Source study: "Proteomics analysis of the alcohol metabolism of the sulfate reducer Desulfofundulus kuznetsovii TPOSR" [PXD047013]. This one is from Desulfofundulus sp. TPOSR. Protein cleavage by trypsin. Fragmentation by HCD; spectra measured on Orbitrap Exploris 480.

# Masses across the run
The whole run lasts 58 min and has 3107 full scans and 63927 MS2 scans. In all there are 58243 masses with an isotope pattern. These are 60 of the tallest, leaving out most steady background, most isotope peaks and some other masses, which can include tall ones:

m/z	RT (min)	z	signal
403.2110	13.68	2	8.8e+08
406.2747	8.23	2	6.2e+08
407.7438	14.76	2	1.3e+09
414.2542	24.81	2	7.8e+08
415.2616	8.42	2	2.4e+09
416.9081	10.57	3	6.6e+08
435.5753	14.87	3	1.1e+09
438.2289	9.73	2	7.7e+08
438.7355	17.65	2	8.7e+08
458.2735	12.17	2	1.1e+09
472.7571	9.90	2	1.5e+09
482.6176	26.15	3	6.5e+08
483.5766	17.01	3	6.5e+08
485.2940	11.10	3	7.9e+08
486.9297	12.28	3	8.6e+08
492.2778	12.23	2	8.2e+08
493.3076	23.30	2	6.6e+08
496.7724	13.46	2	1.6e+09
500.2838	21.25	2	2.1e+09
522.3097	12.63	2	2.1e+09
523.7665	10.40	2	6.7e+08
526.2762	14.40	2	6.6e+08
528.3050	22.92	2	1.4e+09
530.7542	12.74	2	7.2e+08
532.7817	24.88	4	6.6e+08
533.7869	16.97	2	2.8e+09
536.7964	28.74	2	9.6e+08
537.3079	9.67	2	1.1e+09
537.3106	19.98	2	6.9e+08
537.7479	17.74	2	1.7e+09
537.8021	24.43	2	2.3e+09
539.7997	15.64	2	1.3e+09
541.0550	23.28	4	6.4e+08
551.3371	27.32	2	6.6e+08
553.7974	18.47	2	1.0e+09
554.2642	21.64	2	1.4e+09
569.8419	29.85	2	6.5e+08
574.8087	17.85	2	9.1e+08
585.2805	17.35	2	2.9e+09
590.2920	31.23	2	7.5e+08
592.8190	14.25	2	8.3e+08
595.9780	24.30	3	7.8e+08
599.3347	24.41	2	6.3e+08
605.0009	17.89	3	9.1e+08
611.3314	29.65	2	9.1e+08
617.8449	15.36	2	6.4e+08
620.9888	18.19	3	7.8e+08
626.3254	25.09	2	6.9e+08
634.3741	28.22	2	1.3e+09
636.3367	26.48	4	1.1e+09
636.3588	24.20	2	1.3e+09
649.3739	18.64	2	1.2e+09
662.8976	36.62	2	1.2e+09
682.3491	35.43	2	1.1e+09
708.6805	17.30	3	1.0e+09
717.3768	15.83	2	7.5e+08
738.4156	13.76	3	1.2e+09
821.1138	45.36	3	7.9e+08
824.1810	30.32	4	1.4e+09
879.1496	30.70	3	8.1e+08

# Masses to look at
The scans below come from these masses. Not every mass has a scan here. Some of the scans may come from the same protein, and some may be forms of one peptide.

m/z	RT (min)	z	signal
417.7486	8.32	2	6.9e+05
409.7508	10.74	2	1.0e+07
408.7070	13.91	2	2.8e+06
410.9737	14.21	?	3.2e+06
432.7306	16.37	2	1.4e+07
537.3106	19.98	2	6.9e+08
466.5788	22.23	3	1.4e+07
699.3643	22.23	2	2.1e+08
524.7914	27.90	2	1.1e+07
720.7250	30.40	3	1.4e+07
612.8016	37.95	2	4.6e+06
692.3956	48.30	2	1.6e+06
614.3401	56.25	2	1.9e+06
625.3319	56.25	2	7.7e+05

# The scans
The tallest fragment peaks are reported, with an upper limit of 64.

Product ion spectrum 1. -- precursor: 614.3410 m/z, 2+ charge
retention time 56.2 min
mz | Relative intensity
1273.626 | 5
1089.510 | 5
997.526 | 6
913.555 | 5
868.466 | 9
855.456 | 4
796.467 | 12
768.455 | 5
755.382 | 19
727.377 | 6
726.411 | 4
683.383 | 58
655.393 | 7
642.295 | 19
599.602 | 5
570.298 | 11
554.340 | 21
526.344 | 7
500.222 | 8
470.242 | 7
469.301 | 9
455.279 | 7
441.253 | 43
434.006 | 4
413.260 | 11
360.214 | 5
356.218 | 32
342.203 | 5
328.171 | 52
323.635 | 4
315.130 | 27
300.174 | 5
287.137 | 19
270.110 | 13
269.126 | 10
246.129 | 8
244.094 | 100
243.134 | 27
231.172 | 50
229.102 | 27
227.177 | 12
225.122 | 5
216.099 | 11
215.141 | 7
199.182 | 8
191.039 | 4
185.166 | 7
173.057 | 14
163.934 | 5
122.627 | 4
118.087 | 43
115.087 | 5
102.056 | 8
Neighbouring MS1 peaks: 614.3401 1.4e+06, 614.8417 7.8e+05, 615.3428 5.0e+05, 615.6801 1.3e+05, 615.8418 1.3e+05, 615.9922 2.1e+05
Assignment: GDAAPMVILELV - very high, 99%
Source protein: Large ribosomal subunit protein bL17 (rplQ, A0A1M6GAK4, Desulfofundulus thermosubterraneus)
Identified fragments: b(3) = 244.094 | int(PMVILE) = 683.383 | int(PMV) = 328.171 | y(2) = 231.172 | y(1) = 118.087 | int(PMVI) = 441.253 | int(ILE) = 356.218 | b(4) = 315.130 | int(PMVIL) = 554.340 | b(8) = 755.382 | a(4) = 287.137 | b(7) = 642.295 | b(2) = 173.057 | a(3) = 216.099 | b(9) = 868.466 | int(ILEL) = 469.301 | Imm-E = 102.056 | y(3)-H2O = 342.203 | y(3) = 360.214 | y(8) = 913.555

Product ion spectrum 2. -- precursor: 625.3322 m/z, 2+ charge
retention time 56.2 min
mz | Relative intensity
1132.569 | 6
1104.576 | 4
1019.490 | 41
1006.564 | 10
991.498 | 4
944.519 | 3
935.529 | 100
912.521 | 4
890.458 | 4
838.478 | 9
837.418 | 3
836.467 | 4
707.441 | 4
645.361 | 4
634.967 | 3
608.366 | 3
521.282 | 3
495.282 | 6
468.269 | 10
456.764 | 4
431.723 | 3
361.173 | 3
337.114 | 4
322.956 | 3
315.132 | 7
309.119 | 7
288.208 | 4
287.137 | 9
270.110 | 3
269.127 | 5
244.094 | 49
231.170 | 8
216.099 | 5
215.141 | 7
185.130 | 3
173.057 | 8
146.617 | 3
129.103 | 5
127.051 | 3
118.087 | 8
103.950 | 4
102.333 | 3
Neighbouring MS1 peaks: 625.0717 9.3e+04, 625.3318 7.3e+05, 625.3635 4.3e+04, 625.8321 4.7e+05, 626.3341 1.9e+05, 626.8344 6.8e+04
Against scan 1, the neutral mass is about 21.98 Da heavier. Recurring here: scan 1's b(2), b(3), b(4), y(1) and y(2). Moved by the same mass: scan 1's y(8) to 935.529.
Assignment: GDAAPMVILELV with a sodium ion in place of a proton (+21.982 Da); the site is not settled - high, 90%
Source protein: Large ribosomal subunit protein bL17 (rplQ, A0A1M6GAK4, Desulfofundulus thermosubterraneus)
Identified fragments: y(8) = 935.529 | b(3) = 244.094 | b(10) = 1019.490 | y(9) = 1006.564 | a(4) = 287.137 | y(7) = 838.478 | y(1) = 118.087 | b(2) = 173.057 | y(2) = 231.170 | b(4) = 315.132 | y(4) = 495.282 | b(11) = 1132.569 | a(3) = 216.099 | a(11) = 1104.576 | a(10) = 991.498 | y(6) = 707.441 | y(5) = 608.366

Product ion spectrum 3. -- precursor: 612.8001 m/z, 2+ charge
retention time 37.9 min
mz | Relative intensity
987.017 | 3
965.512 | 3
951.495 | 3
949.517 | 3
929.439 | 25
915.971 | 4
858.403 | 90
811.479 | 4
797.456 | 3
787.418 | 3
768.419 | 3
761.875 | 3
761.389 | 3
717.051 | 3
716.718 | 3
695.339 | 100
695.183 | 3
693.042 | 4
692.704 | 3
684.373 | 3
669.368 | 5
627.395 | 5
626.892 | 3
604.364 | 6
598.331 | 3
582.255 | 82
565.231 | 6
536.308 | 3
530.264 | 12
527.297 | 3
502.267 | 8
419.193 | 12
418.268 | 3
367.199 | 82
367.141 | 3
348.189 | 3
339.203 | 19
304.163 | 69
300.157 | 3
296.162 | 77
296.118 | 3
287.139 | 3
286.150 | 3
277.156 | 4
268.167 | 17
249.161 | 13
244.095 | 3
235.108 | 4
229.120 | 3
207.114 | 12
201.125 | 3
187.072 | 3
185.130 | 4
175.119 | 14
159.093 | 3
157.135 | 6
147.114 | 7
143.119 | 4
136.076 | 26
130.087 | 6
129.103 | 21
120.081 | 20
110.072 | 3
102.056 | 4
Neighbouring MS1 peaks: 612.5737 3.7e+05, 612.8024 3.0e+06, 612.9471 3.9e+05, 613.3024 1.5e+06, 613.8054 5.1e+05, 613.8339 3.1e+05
Assignment: [Gln->pyro-Glu]-QALAYIYDER - very high, 99%
Source protein: Large ribosomal subunit protein bL17 (rplQ, A0A1M6GAK4, Desulfofundulus thermosubterraneus)
Identified fragments: y(5) = 695.339 | y(6) = 858.403 | b(4) = 367.199 | y(4) = 582.255 | b(3) = 296.162 | y(2) = 304.163 | Imm-Y = 136.076 | y(7) = 929.439 | a(4) = 339.203 | a(3) = 268.167 | y(1) = 175.119 | int(YI-CO) = 249.161 | int(AY-CO) = 207.114 | b(5) = 530.264 | y(3) = 419.193 | a(5) = 502.267 | y(4)-NH3 = 565.231 | int(AL-CO) = 157.135 | int(YI) = 277.156 | int(AY) = 235.108 | int(AL) = 185.130 | Imm-E = 102.056 | y(2)-NH3 = 287.139 | y(2)-H2O = 286.150

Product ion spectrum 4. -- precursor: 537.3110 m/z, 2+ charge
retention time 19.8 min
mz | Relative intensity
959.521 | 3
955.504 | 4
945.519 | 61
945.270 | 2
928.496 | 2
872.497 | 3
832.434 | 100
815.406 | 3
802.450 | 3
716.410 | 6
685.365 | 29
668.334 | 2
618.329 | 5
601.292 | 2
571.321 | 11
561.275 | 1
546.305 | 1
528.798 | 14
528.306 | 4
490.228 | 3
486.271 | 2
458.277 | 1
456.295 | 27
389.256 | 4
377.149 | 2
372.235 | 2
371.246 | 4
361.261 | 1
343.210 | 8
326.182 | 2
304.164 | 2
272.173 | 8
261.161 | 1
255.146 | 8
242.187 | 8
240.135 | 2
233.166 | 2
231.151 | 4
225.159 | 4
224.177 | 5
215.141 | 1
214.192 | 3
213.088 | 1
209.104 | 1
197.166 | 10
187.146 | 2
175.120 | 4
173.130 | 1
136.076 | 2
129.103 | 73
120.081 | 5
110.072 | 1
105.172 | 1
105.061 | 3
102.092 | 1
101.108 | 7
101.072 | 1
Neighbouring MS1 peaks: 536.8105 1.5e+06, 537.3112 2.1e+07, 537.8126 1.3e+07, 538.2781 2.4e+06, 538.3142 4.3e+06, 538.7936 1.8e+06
Assignment: KLFNDLAPR - very high, 99%
Source protein: Large ribosomal subunit protein bL17 (rplQ, A0A1M6GAK4, Desulfofundulus thermosubterraneus)
Identified fragments: y(7) = 832.434 | y(8) = 945.519 | y(6) = 685.365 | y(4) = 456.295 | precursor-NH3^2 = 528.798 | y(5) = 571.321 | y(2) = 272.173 | b(2) = 242.187 | y(3) = 343.210 | y(2)-NH3 = 255.146 | a(1) = 101.108 | b(5) = 618.329 | b(2)-H2O = 224.177 | Imm-F = 120.081 | y(1) = 175.120 | b(2)-NH3 = 225.159 | precursor-H2O^2 = 528.306 | b(3)-H2O = 371.246 | b(3) = 389.256 | y(7)-NH3 = 815.406 | int(LFND) = 490.228 | a(2) = 214.192 | b(7) = 802.450 | y(6)-NH3 = 668.334 | int(LF-CO) = 233.166 | b(4)-NH3 = 486.271 | y(8)-NH3 = 928.496 | int(FND) = 377.149 | y(3)-NH3 = 326.182 | a(3) = 361.261 | int(LF) = 261.161

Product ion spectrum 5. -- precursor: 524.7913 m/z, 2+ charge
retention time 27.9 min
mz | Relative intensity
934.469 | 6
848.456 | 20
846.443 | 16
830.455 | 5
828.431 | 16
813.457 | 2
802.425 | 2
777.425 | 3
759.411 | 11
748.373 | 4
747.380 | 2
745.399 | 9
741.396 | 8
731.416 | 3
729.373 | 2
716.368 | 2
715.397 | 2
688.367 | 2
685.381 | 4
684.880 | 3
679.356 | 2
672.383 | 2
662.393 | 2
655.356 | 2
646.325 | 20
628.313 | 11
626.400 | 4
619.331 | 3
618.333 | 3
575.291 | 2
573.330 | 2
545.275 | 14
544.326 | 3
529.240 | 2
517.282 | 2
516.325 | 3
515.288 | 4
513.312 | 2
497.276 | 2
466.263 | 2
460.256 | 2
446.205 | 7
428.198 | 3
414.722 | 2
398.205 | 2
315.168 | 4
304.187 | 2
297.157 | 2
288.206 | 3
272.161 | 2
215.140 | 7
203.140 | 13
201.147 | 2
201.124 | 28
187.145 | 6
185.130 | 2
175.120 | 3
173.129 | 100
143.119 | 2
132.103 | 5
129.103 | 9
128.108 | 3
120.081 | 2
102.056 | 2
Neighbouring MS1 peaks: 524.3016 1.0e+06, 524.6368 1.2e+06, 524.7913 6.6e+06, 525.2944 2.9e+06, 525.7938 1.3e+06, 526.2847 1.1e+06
Assignment: SIADKMVTLA - very high, 99%
Source protein: Large ribosomal subunit protein bL17 (rplQ, A0A1M6GAK4, Desulfofundulus thermosubterraneus)
Identified fragments: a(2) = 173.129 | b(2) = 201.124 | b(6) = 646.325 | y(8) = 848.456 | b(8) = 846.443 | b(8)-H2O = 828.431 | y(2) = 203.140 | b(6)-H2O = 628.313 | y(7)-H2O = 759.411 | b(7) = 745.399 | int(ADKM) = 446.205 | int(TL) = 215.140 | int(TL-CO) = 187.145 | y(8)-H2O = 830.455 | int(ADK) = 315.168 | b(5) = 515.288 | y(7) = 777.425 | a(6) = 618.333 | y(6) = 662.393 | b(3) = 272.161 | y(3) = 304.187 | y(2)-H2O = 185.130 | b(8)-H2O^2 = 414.722 | b(5)-H2O = 497.276

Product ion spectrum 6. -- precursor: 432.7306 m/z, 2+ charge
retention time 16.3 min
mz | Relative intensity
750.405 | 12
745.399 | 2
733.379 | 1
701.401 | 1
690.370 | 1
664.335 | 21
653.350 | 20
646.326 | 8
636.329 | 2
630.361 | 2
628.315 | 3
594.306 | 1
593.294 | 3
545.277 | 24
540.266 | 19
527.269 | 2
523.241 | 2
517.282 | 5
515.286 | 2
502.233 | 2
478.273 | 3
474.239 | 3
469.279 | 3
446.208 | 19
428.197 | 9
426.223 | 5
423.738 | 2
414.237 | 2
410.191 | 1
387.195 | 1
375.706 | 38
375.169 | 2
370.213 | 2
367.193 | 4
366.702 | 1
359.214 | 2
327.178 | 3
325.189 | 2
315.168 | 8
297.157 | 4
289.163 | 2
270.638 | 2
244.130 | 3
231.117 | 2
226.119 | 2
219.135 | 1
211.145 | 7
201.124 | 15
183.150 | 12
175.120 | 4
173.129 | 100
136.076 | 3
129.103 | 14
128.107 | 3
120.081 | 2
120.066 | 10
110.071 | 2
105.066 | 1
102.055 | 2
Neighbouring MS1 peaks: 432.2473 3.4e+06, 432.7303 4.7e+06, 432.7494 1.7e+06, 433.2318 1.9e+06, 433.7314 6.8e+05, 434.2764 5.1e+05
Compared with scan 5, the neutral mass is about 184.12 Da lighter. Shared peaks include scan 5's b(2), b(5), b(6) and b(7). Shifted by that mass: scan 5's y(3) to 120.066 (y(1) here), y(6) to 478.273 (y(4) here), y(7) to 593.294 (y(5) here), y(8) to 664.335 (y(6) here).
Assignment: SIADKMVT - very high, 98%
Source protein: Large ribosomal subunit protein bL17 (rplQ, A0A1M6GAK4, Desulfofundulus thermosubterraneus)
Identified fragments: a(2) = 173.129 | y(6) = 664.335 | int(ADKM) = 446.208 | b(2) = 201.124 | y(1) = 120.066 | int(ADK) = 315.168 | b(6) = 646.326 | y(5)^2 = 297.157 | y(5) = 593.294 | y(4) = 478.273 | b(6)-H2O = 628.315 | int(DKMV) = 474.239 | int(KMV) = 359.214 | y(1)-H2O = 102.055 | int(DKM) = 375.169 | b(7) = 745.399 | b(5) = 515.286 | y(2) = 219.135

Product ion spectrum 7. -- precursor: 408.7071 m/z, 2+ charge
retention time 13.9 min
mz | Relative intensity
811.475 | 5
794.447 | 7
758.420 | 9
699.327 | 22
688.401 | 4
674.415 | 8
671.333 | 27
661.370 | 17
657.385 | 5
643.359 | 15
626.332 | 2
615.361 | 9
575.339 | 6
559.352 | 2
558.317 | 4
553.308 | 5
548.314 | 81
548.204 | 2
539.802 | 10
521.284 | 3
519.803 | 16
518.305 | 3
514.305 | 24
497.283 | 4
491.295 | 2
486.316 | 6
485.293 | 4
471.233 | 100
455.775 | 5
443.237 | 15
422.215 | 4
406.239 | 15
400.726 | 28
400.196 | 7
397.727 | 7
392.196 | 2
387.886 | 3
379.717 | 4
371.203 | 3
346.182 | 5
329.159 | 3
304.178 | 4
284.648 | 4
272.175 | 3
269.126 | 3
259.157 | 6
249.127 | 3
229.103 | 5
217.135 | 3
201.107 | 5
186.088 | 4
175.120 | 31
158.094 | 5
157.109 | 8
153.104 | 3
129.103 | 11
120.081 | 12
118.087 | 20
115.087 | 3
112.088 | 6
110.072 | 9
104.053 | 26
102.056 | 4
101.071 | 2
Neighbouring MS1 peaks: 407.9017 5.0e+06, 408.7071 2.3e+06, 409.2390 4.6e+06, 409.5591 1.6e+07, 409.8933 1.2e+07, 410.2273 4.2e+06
Assignment: RGDAAPMV - high, 95%
Source protein: Large ribosomal subunit protein bL17 (rplQ, A0A1M6GAK4, Desulfofundulus thermosubterraneus)
Identified fragments: b(5) = 471.233 | a(7) = 671.333 | Imm-M = 104.053 | b(7) = 699.327 | y(1) = 118.087 | a(5) = 443.237 | b(4) = 400.196 | Imm-R-NH3 = 112.088 | y(3) = 346.182 | b(6)^2 = 284.648 | b(3) = 329.159 | y(2) = 249.127

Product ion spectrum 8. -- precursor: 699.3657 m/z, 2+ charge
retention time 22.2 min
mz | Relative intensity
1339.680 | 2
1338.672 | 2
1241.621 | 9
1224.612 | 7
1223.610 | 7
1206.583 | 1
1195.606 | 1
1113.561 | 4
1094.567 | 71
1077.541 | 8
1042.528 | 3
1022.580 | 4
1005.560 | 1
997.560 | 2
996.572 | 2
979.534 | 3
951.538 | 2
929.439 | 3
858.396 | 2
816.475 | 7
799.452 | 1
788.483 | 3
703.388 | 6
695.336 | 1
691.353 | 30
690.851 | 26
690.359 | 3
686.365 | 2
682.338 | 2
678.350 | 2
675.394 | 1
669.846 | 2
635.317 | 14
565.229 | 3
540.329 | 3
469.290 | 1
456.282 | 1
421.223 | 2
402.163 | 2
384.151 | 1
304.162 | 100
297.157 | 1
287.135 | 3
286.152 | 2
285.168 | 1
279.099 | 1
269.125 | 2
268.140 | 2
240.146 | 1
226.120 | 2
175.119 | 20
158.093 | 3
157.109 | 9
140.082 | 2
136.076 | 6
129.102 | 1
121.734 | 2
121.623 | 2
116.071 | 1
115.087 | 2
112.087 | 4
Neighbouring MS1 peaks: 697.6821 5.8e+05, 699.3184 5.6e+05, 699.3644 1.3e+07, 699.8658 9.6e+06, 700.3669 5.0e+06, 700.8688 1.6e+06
Against scan 3, this peptide measures about 173.13 Da heavier. The peaks in common include that scan's y(1), y(2), y(5), y(6) and y(7). Moved by the same mass: that scan's b(3) to 469.290 (b(4) here), b(4) to 540.329 (b(5) here), b(5) to 703.388 (b(6) here).
Assignment: RQALAYIYDER - very high, 99%
Source protein: Large ribosomal subunit protein bL17 (rplQ, A0A1M6GAK4, Desulfofundulus thermosubterraneus)
Identified fragments: y(2) = 304.162 | b(9) = 1094.567 | precursor-NH3^2 isotope = 691.353 | precursor-NH3^2 = 690.851 | y(1) = 175.119 | y(1)-H2O = 157.109 | y(10) = 1241.621 | b(9)-NH3 = 1077.541 | b(10) isotope = 1224.612 | b(7) = 816.475 | b(10) = 1223.610 | Imm-Y = 136.076 | b(6) = 703.388 | Imm-R-NH3 = 112.087 | y(9) = 1113.561 | b(8) = 979.534 | a(7) = 788.483 | y(7) = 929.439 | b(5) = 540.329 | precursor-H2O^2 = 690.359 | y(8) = 1042.528 | y(2)-NH3 = 287.135 | y(1)-NH3 = 158.093 | y(4)-NH3 = 565.229 | y(3)-NH3 = 402.163 | y(2)-H2O = 286.152 | y(6) = 858.396 | a(8) = 951.538 | b(2)-NH3 = 268.140 | b(6)-NH3 = 686.365 | a(10) = 1195.606 | b(2) = 285.168 | a(6) = 675.394 | b(4) = 469.290 | int(YD) = 279.099 | y(5) = 695.336 | b(7)-NH3 = 799.452 | b(10)-NH3 = 1206.583

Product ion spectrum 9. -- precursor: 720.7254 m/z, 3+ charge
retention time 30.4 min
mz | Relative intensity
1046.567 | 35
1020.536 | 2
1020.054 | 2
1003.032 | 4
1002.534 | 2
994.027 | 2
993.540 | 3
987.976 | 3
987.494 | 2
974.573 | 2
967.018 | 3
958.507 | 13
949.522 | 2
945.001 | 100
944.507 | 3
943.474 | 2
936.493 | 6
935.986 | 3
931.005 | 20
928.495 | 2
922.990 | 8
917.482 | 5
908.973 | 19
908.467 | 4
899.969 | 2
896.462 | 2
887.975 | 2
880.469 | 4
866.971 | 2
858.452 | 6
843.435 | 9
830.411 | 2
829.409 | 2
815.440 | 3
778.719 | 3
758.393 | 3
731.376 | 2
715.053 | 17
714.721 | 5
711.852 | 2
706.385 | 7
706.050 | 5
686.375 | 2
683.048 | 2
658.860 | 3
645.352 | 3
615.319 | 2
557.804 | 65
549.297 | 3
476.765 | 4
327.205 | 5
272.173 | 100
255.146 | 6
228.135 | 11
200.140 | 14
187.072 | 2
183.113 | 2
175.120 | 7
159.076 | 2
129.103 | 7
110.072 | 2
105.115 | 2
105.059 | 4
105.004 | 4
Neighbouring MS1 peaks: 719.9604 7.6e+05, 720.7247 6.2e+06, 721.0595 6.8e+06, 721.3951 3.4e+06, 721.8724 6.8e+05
Assignment: NLVTSLFRDNRIQTTEPR - very high, 99%
Source protein: Large ribosomal subunit protein bL17 (rplQ, A0A1M6GAK4, Desulfofundulus thermosubterraneus)
Identified fragments: b(16)^2 = 945.001 | y(2) = 272.173 | y(9)^2 = 557.804 | b(9) = 1046.567 | y(15)-NH3^2 = 908.973 | precursor-NH3^3 = 715.053 | a(2) = 200.140 | y(16)-NH3^2 = 958.507 | b(2) = 228.135 | y(1) = 175.120 | b(16)-NH3^2 = 936.493 | y(14)-NH3^2 = 858.452 | y(2)-NH3 = 255.146 | precursor-H2O^3 = 714.721 | y(15)^2 = 917.482 | b(3) = 327.205 | b(15)^2 = 880.469 | b(11)^2 = 658.860 | y(16)^2 = 967.018 | b(16)-H2O^2 = 935.986 | y(9)-NH3^2 = 549.297 | b(17)^2 = 993.540 | y(14)^2 = 866.971 | y(10)^2 = 615.319 | y(6) = 731.376

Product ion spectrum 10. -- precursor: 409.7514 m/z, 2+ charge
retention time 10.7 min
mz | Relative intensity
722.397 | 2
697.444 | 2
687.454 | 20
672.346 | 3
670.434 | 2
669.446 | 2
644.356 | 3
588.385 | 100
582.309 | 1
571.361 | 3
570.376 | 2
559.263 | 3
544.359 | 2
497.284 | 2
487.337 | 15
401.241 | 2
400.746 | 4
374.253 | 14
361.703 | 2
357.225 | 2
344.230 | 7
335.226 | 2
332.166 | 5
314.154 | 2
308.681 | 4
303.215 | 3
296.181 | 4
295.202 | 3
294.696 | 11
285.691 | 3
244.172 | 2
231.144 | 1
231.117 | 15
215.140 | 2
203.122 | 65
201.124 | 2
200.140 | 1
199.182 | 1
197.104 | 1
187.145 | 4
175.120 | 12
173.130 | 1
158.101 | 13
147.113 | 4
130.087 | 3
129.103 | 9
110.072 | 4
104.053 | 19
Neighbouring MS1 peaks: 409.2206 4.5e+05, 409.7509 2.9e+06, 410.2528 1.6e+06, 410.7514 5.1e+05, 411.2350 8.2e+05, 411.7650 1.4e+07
Assignment: MVTLAKR - very high, 99%
Source protein: Large ribosomal subunit protein bL17 (rplQ, A0A1M6GAK4, Desulfofundulus thermosubterraneus)
Identified fragments: y(5) = 588.385 | a(2) = 203.122 | y(6) = 687.454 | Imm-M = 104.053 | b(2) = 231.117 | y(4) = 487.337 | y(3) = 374.253 | y(1) = 175.120 | y(5)^2 = 294.696 | y(6)^2 = 344.230 | b(3) = 332.166 | precursor-H2O^2 = 400.746 | int(TL-CO) = 187.145 | y(5)-NH3 = 571.361 | y(2) = 303.215 | y(5)-H2O^2 = 285.691 | y(6)-H2O^2 = 335.226 | int(VT) = 201.124 | y(5)-H2O = 570.376 | y(6)-H2O = 669.446 | precursor-NH3^2 = 401.241 | y(4)^2 = 244.172 | y(6)-NH3 = 670.434 | b(3)-H2O = 314.154 | y(3)-NH3 = 357.225 | int(TL) = 215.140 | int(AK) = 200.140 | int(VT-CO) = 173.130

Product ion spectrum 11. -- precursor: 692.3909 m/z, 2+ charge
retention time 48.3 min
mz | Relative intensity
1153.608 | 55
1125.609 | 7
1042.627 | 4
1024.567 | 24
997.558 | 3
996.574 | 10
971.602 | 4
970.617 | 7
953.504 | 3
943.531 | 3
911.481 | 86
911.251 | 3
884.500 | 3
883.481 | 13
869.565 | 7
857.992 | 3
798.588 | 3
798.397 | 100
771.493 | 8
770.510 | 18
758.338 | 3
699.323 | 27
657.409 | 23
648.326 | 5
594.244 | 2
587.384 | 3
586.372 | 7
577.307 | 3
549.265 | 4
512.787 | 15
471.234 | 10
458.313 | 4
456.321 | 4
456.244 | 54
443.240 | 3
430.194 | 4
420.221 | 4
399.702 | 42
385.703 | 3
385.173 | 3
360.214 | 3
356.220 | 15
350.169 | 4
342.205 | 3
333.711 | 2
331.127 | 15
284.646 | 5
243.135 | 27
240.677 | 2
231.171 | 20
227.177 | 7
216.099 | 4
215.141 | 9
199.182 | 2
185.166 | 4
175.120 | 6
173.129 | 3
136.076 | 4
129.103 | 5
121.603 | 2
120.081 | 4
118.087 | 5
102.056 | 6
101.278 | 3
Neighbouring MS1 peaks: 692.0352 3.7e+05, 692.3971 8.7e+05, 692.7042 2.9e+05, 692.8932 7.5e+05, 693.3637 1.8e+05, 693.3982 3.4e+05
Compared with scan 1, this peptide measures about 156.10 Da heavier. Recurring here: scan 1's y(1), y(2) and y(3). Shifted by that mass: that scan's b(4) to 471.234 (b(5) here), b(7) to 798.397 (b(8) here), b(8) to 911.481 (b(9) here), b(9) to 1024.567 (b(10) here).
Assignment: RGDAAPMVILELV - very high, 99%
Source protein: Large ribosomal subunit protein bL17 (rplQ, A0A1M6GAK4, Desulfofundulus thermosubterraneus)
Identified fragments: b(8) = 798.397 | b(9) = 911.481 | b(11) = 1153.608 | b(9)^2 = 456.244 | b(8)^2 = 399.702 | b(7) = 699.323 | int(LE) = 243.135 | b(10) = 1024.567 | y(2) = 231.171 | b(10)^2 = 512.787 | int(ILE) = 356.220 | a(9) = 883.481 | a(10) = 996.574 | b(5) = 471.234 | int(LE-CO) = 215.141 | int(IL) = 227.177 | a(11) = 1125.609 | Imm-E = 102.056 | b(6)^2 = 284.646 | y(1) = 118.087 | b(7)^2 = 350.169 | b(11)^2 = 577.307 | y(3)-H2O = 342.205 | y(3) = 360.214 | a(5) = 443.240 | int(IL-CO) = 199.182
Probably co-isolated: TNDVAGDGTTTATVLAQAIVR, 3+, precursor 692.03. Ions: y(1) = 175.120 | b(2) = 216.099 | b(3) = 331.127 | b(4) = 430.194 | y(4) = 458.313 | y(5) = 586.372 | y(6) = 657.409 | y(8) = 869.565

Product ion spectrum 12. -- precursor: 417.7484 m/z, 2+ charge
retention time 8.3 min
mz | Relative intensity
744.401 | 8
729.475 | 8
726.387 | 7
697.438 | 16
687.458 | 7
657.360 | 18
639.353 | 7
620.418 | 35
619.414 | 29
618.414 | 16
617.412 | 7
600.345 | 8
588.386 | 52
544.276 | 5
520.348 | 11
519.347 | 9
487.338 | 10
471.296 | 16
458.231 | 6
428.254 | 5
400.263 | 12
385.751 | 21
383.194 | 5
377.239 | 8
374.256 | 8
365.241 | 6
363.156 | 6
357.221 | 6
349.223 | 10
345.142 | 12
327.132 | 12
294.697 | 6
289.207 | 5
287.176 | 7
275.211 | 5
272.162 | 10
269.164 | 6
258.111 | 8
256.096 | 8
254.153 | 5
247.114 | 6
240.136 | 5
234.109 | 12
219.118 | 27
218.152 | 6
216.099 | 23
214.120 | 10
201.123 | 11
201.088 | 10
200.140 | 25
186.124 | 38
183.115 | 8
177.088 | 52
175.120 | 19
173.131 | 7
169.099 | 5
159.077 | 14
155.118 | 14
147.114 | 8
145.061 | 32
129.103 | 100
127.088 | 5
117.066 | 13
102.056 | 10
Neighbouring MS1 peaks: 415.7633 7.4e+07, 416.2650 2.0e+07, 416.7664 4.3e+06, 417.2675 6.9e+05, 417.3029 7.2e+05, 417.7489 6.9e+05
Relative to scan 10, the neutral mass is about 15.99 Da heavier. Shared peaks include that scan's y(1), y(3), y(4), y(5), y(5)^2 and y(6). Moved by the same mass: that scan's b(2) to 247.114.
Assignment: M[Oxidation]VTLAKR - very high, 98%
Source protein: Large ribosomal subunit protein bL17 (rplQ, A0A1M6GAK4, Desulfofundulus thermosubterraneus)
Identified fragments: y(5) = 588.386 | a(2) = 219.118 | precursor-CH4SO^2 = 385.751 | y(1) = 175.120 | y(4) = 487.338 | b(2)-CH4SO = 183.115 | y(3) = 374.256 | y(6) = 687.458 | b(2) = 247.114 | y(3)-NH3 = 357.221 | y(5)^2 = 294.697
Probably co-isolated: AKSLAEGSA, 2+, precursor 417.22. Ions: y(2) = 177.088 | b(2) = 200.140 | y(3) = 234.109 | y(4) = 363.156 | b(5) = 471.296 | b(7) = 657.360

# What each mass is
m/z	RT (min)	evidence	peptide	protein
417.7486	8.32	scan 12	M[Oxidation]VTLAKR	rplQ
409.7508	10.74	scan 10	MVTLAKR	rplQ
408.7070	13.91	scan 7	RGDAAPMV	rplQ
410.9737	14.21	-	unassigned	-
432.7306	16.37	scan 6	SIADKMVT	rplQ
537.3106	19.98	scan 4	KLFNDLAPR	rplQ
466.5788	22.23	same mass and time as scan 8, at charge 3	RQALAYIYDER	rplQ
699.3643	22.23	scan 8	RQALAYIYDER	rplQ
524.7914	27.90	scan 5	SIADKMVTLA	rplQ
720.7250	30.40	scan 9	NLVTSLFRDNRIQTTEPR	rplQ
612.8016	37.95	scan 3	[Gln->pyro-Glu]-QALAYIYDER	rplQ
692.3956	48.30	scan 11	RGDAAPMVILELV	rplQ
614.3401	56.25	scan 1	GDAAPMVILELV	rplQ
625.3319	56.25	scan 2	GDAAPMVILELV, carrying a sodium ion in place of a proton (+21.982 Da) at an undetermined site	rplQ

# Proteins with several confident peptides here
- Scans 1, 2, 3, 4, 5, 6, 7, 8, 9, 10, 11 and 12: 10 peptides of Large ribosomal subunit protein bL17 (rplQ, A0A1M6GAK4, Desulfofundulus thermosubterraneus). These scans cover residues 19-36, 42-53, 60-70, 74-82 and 100-112 of its 112 residues.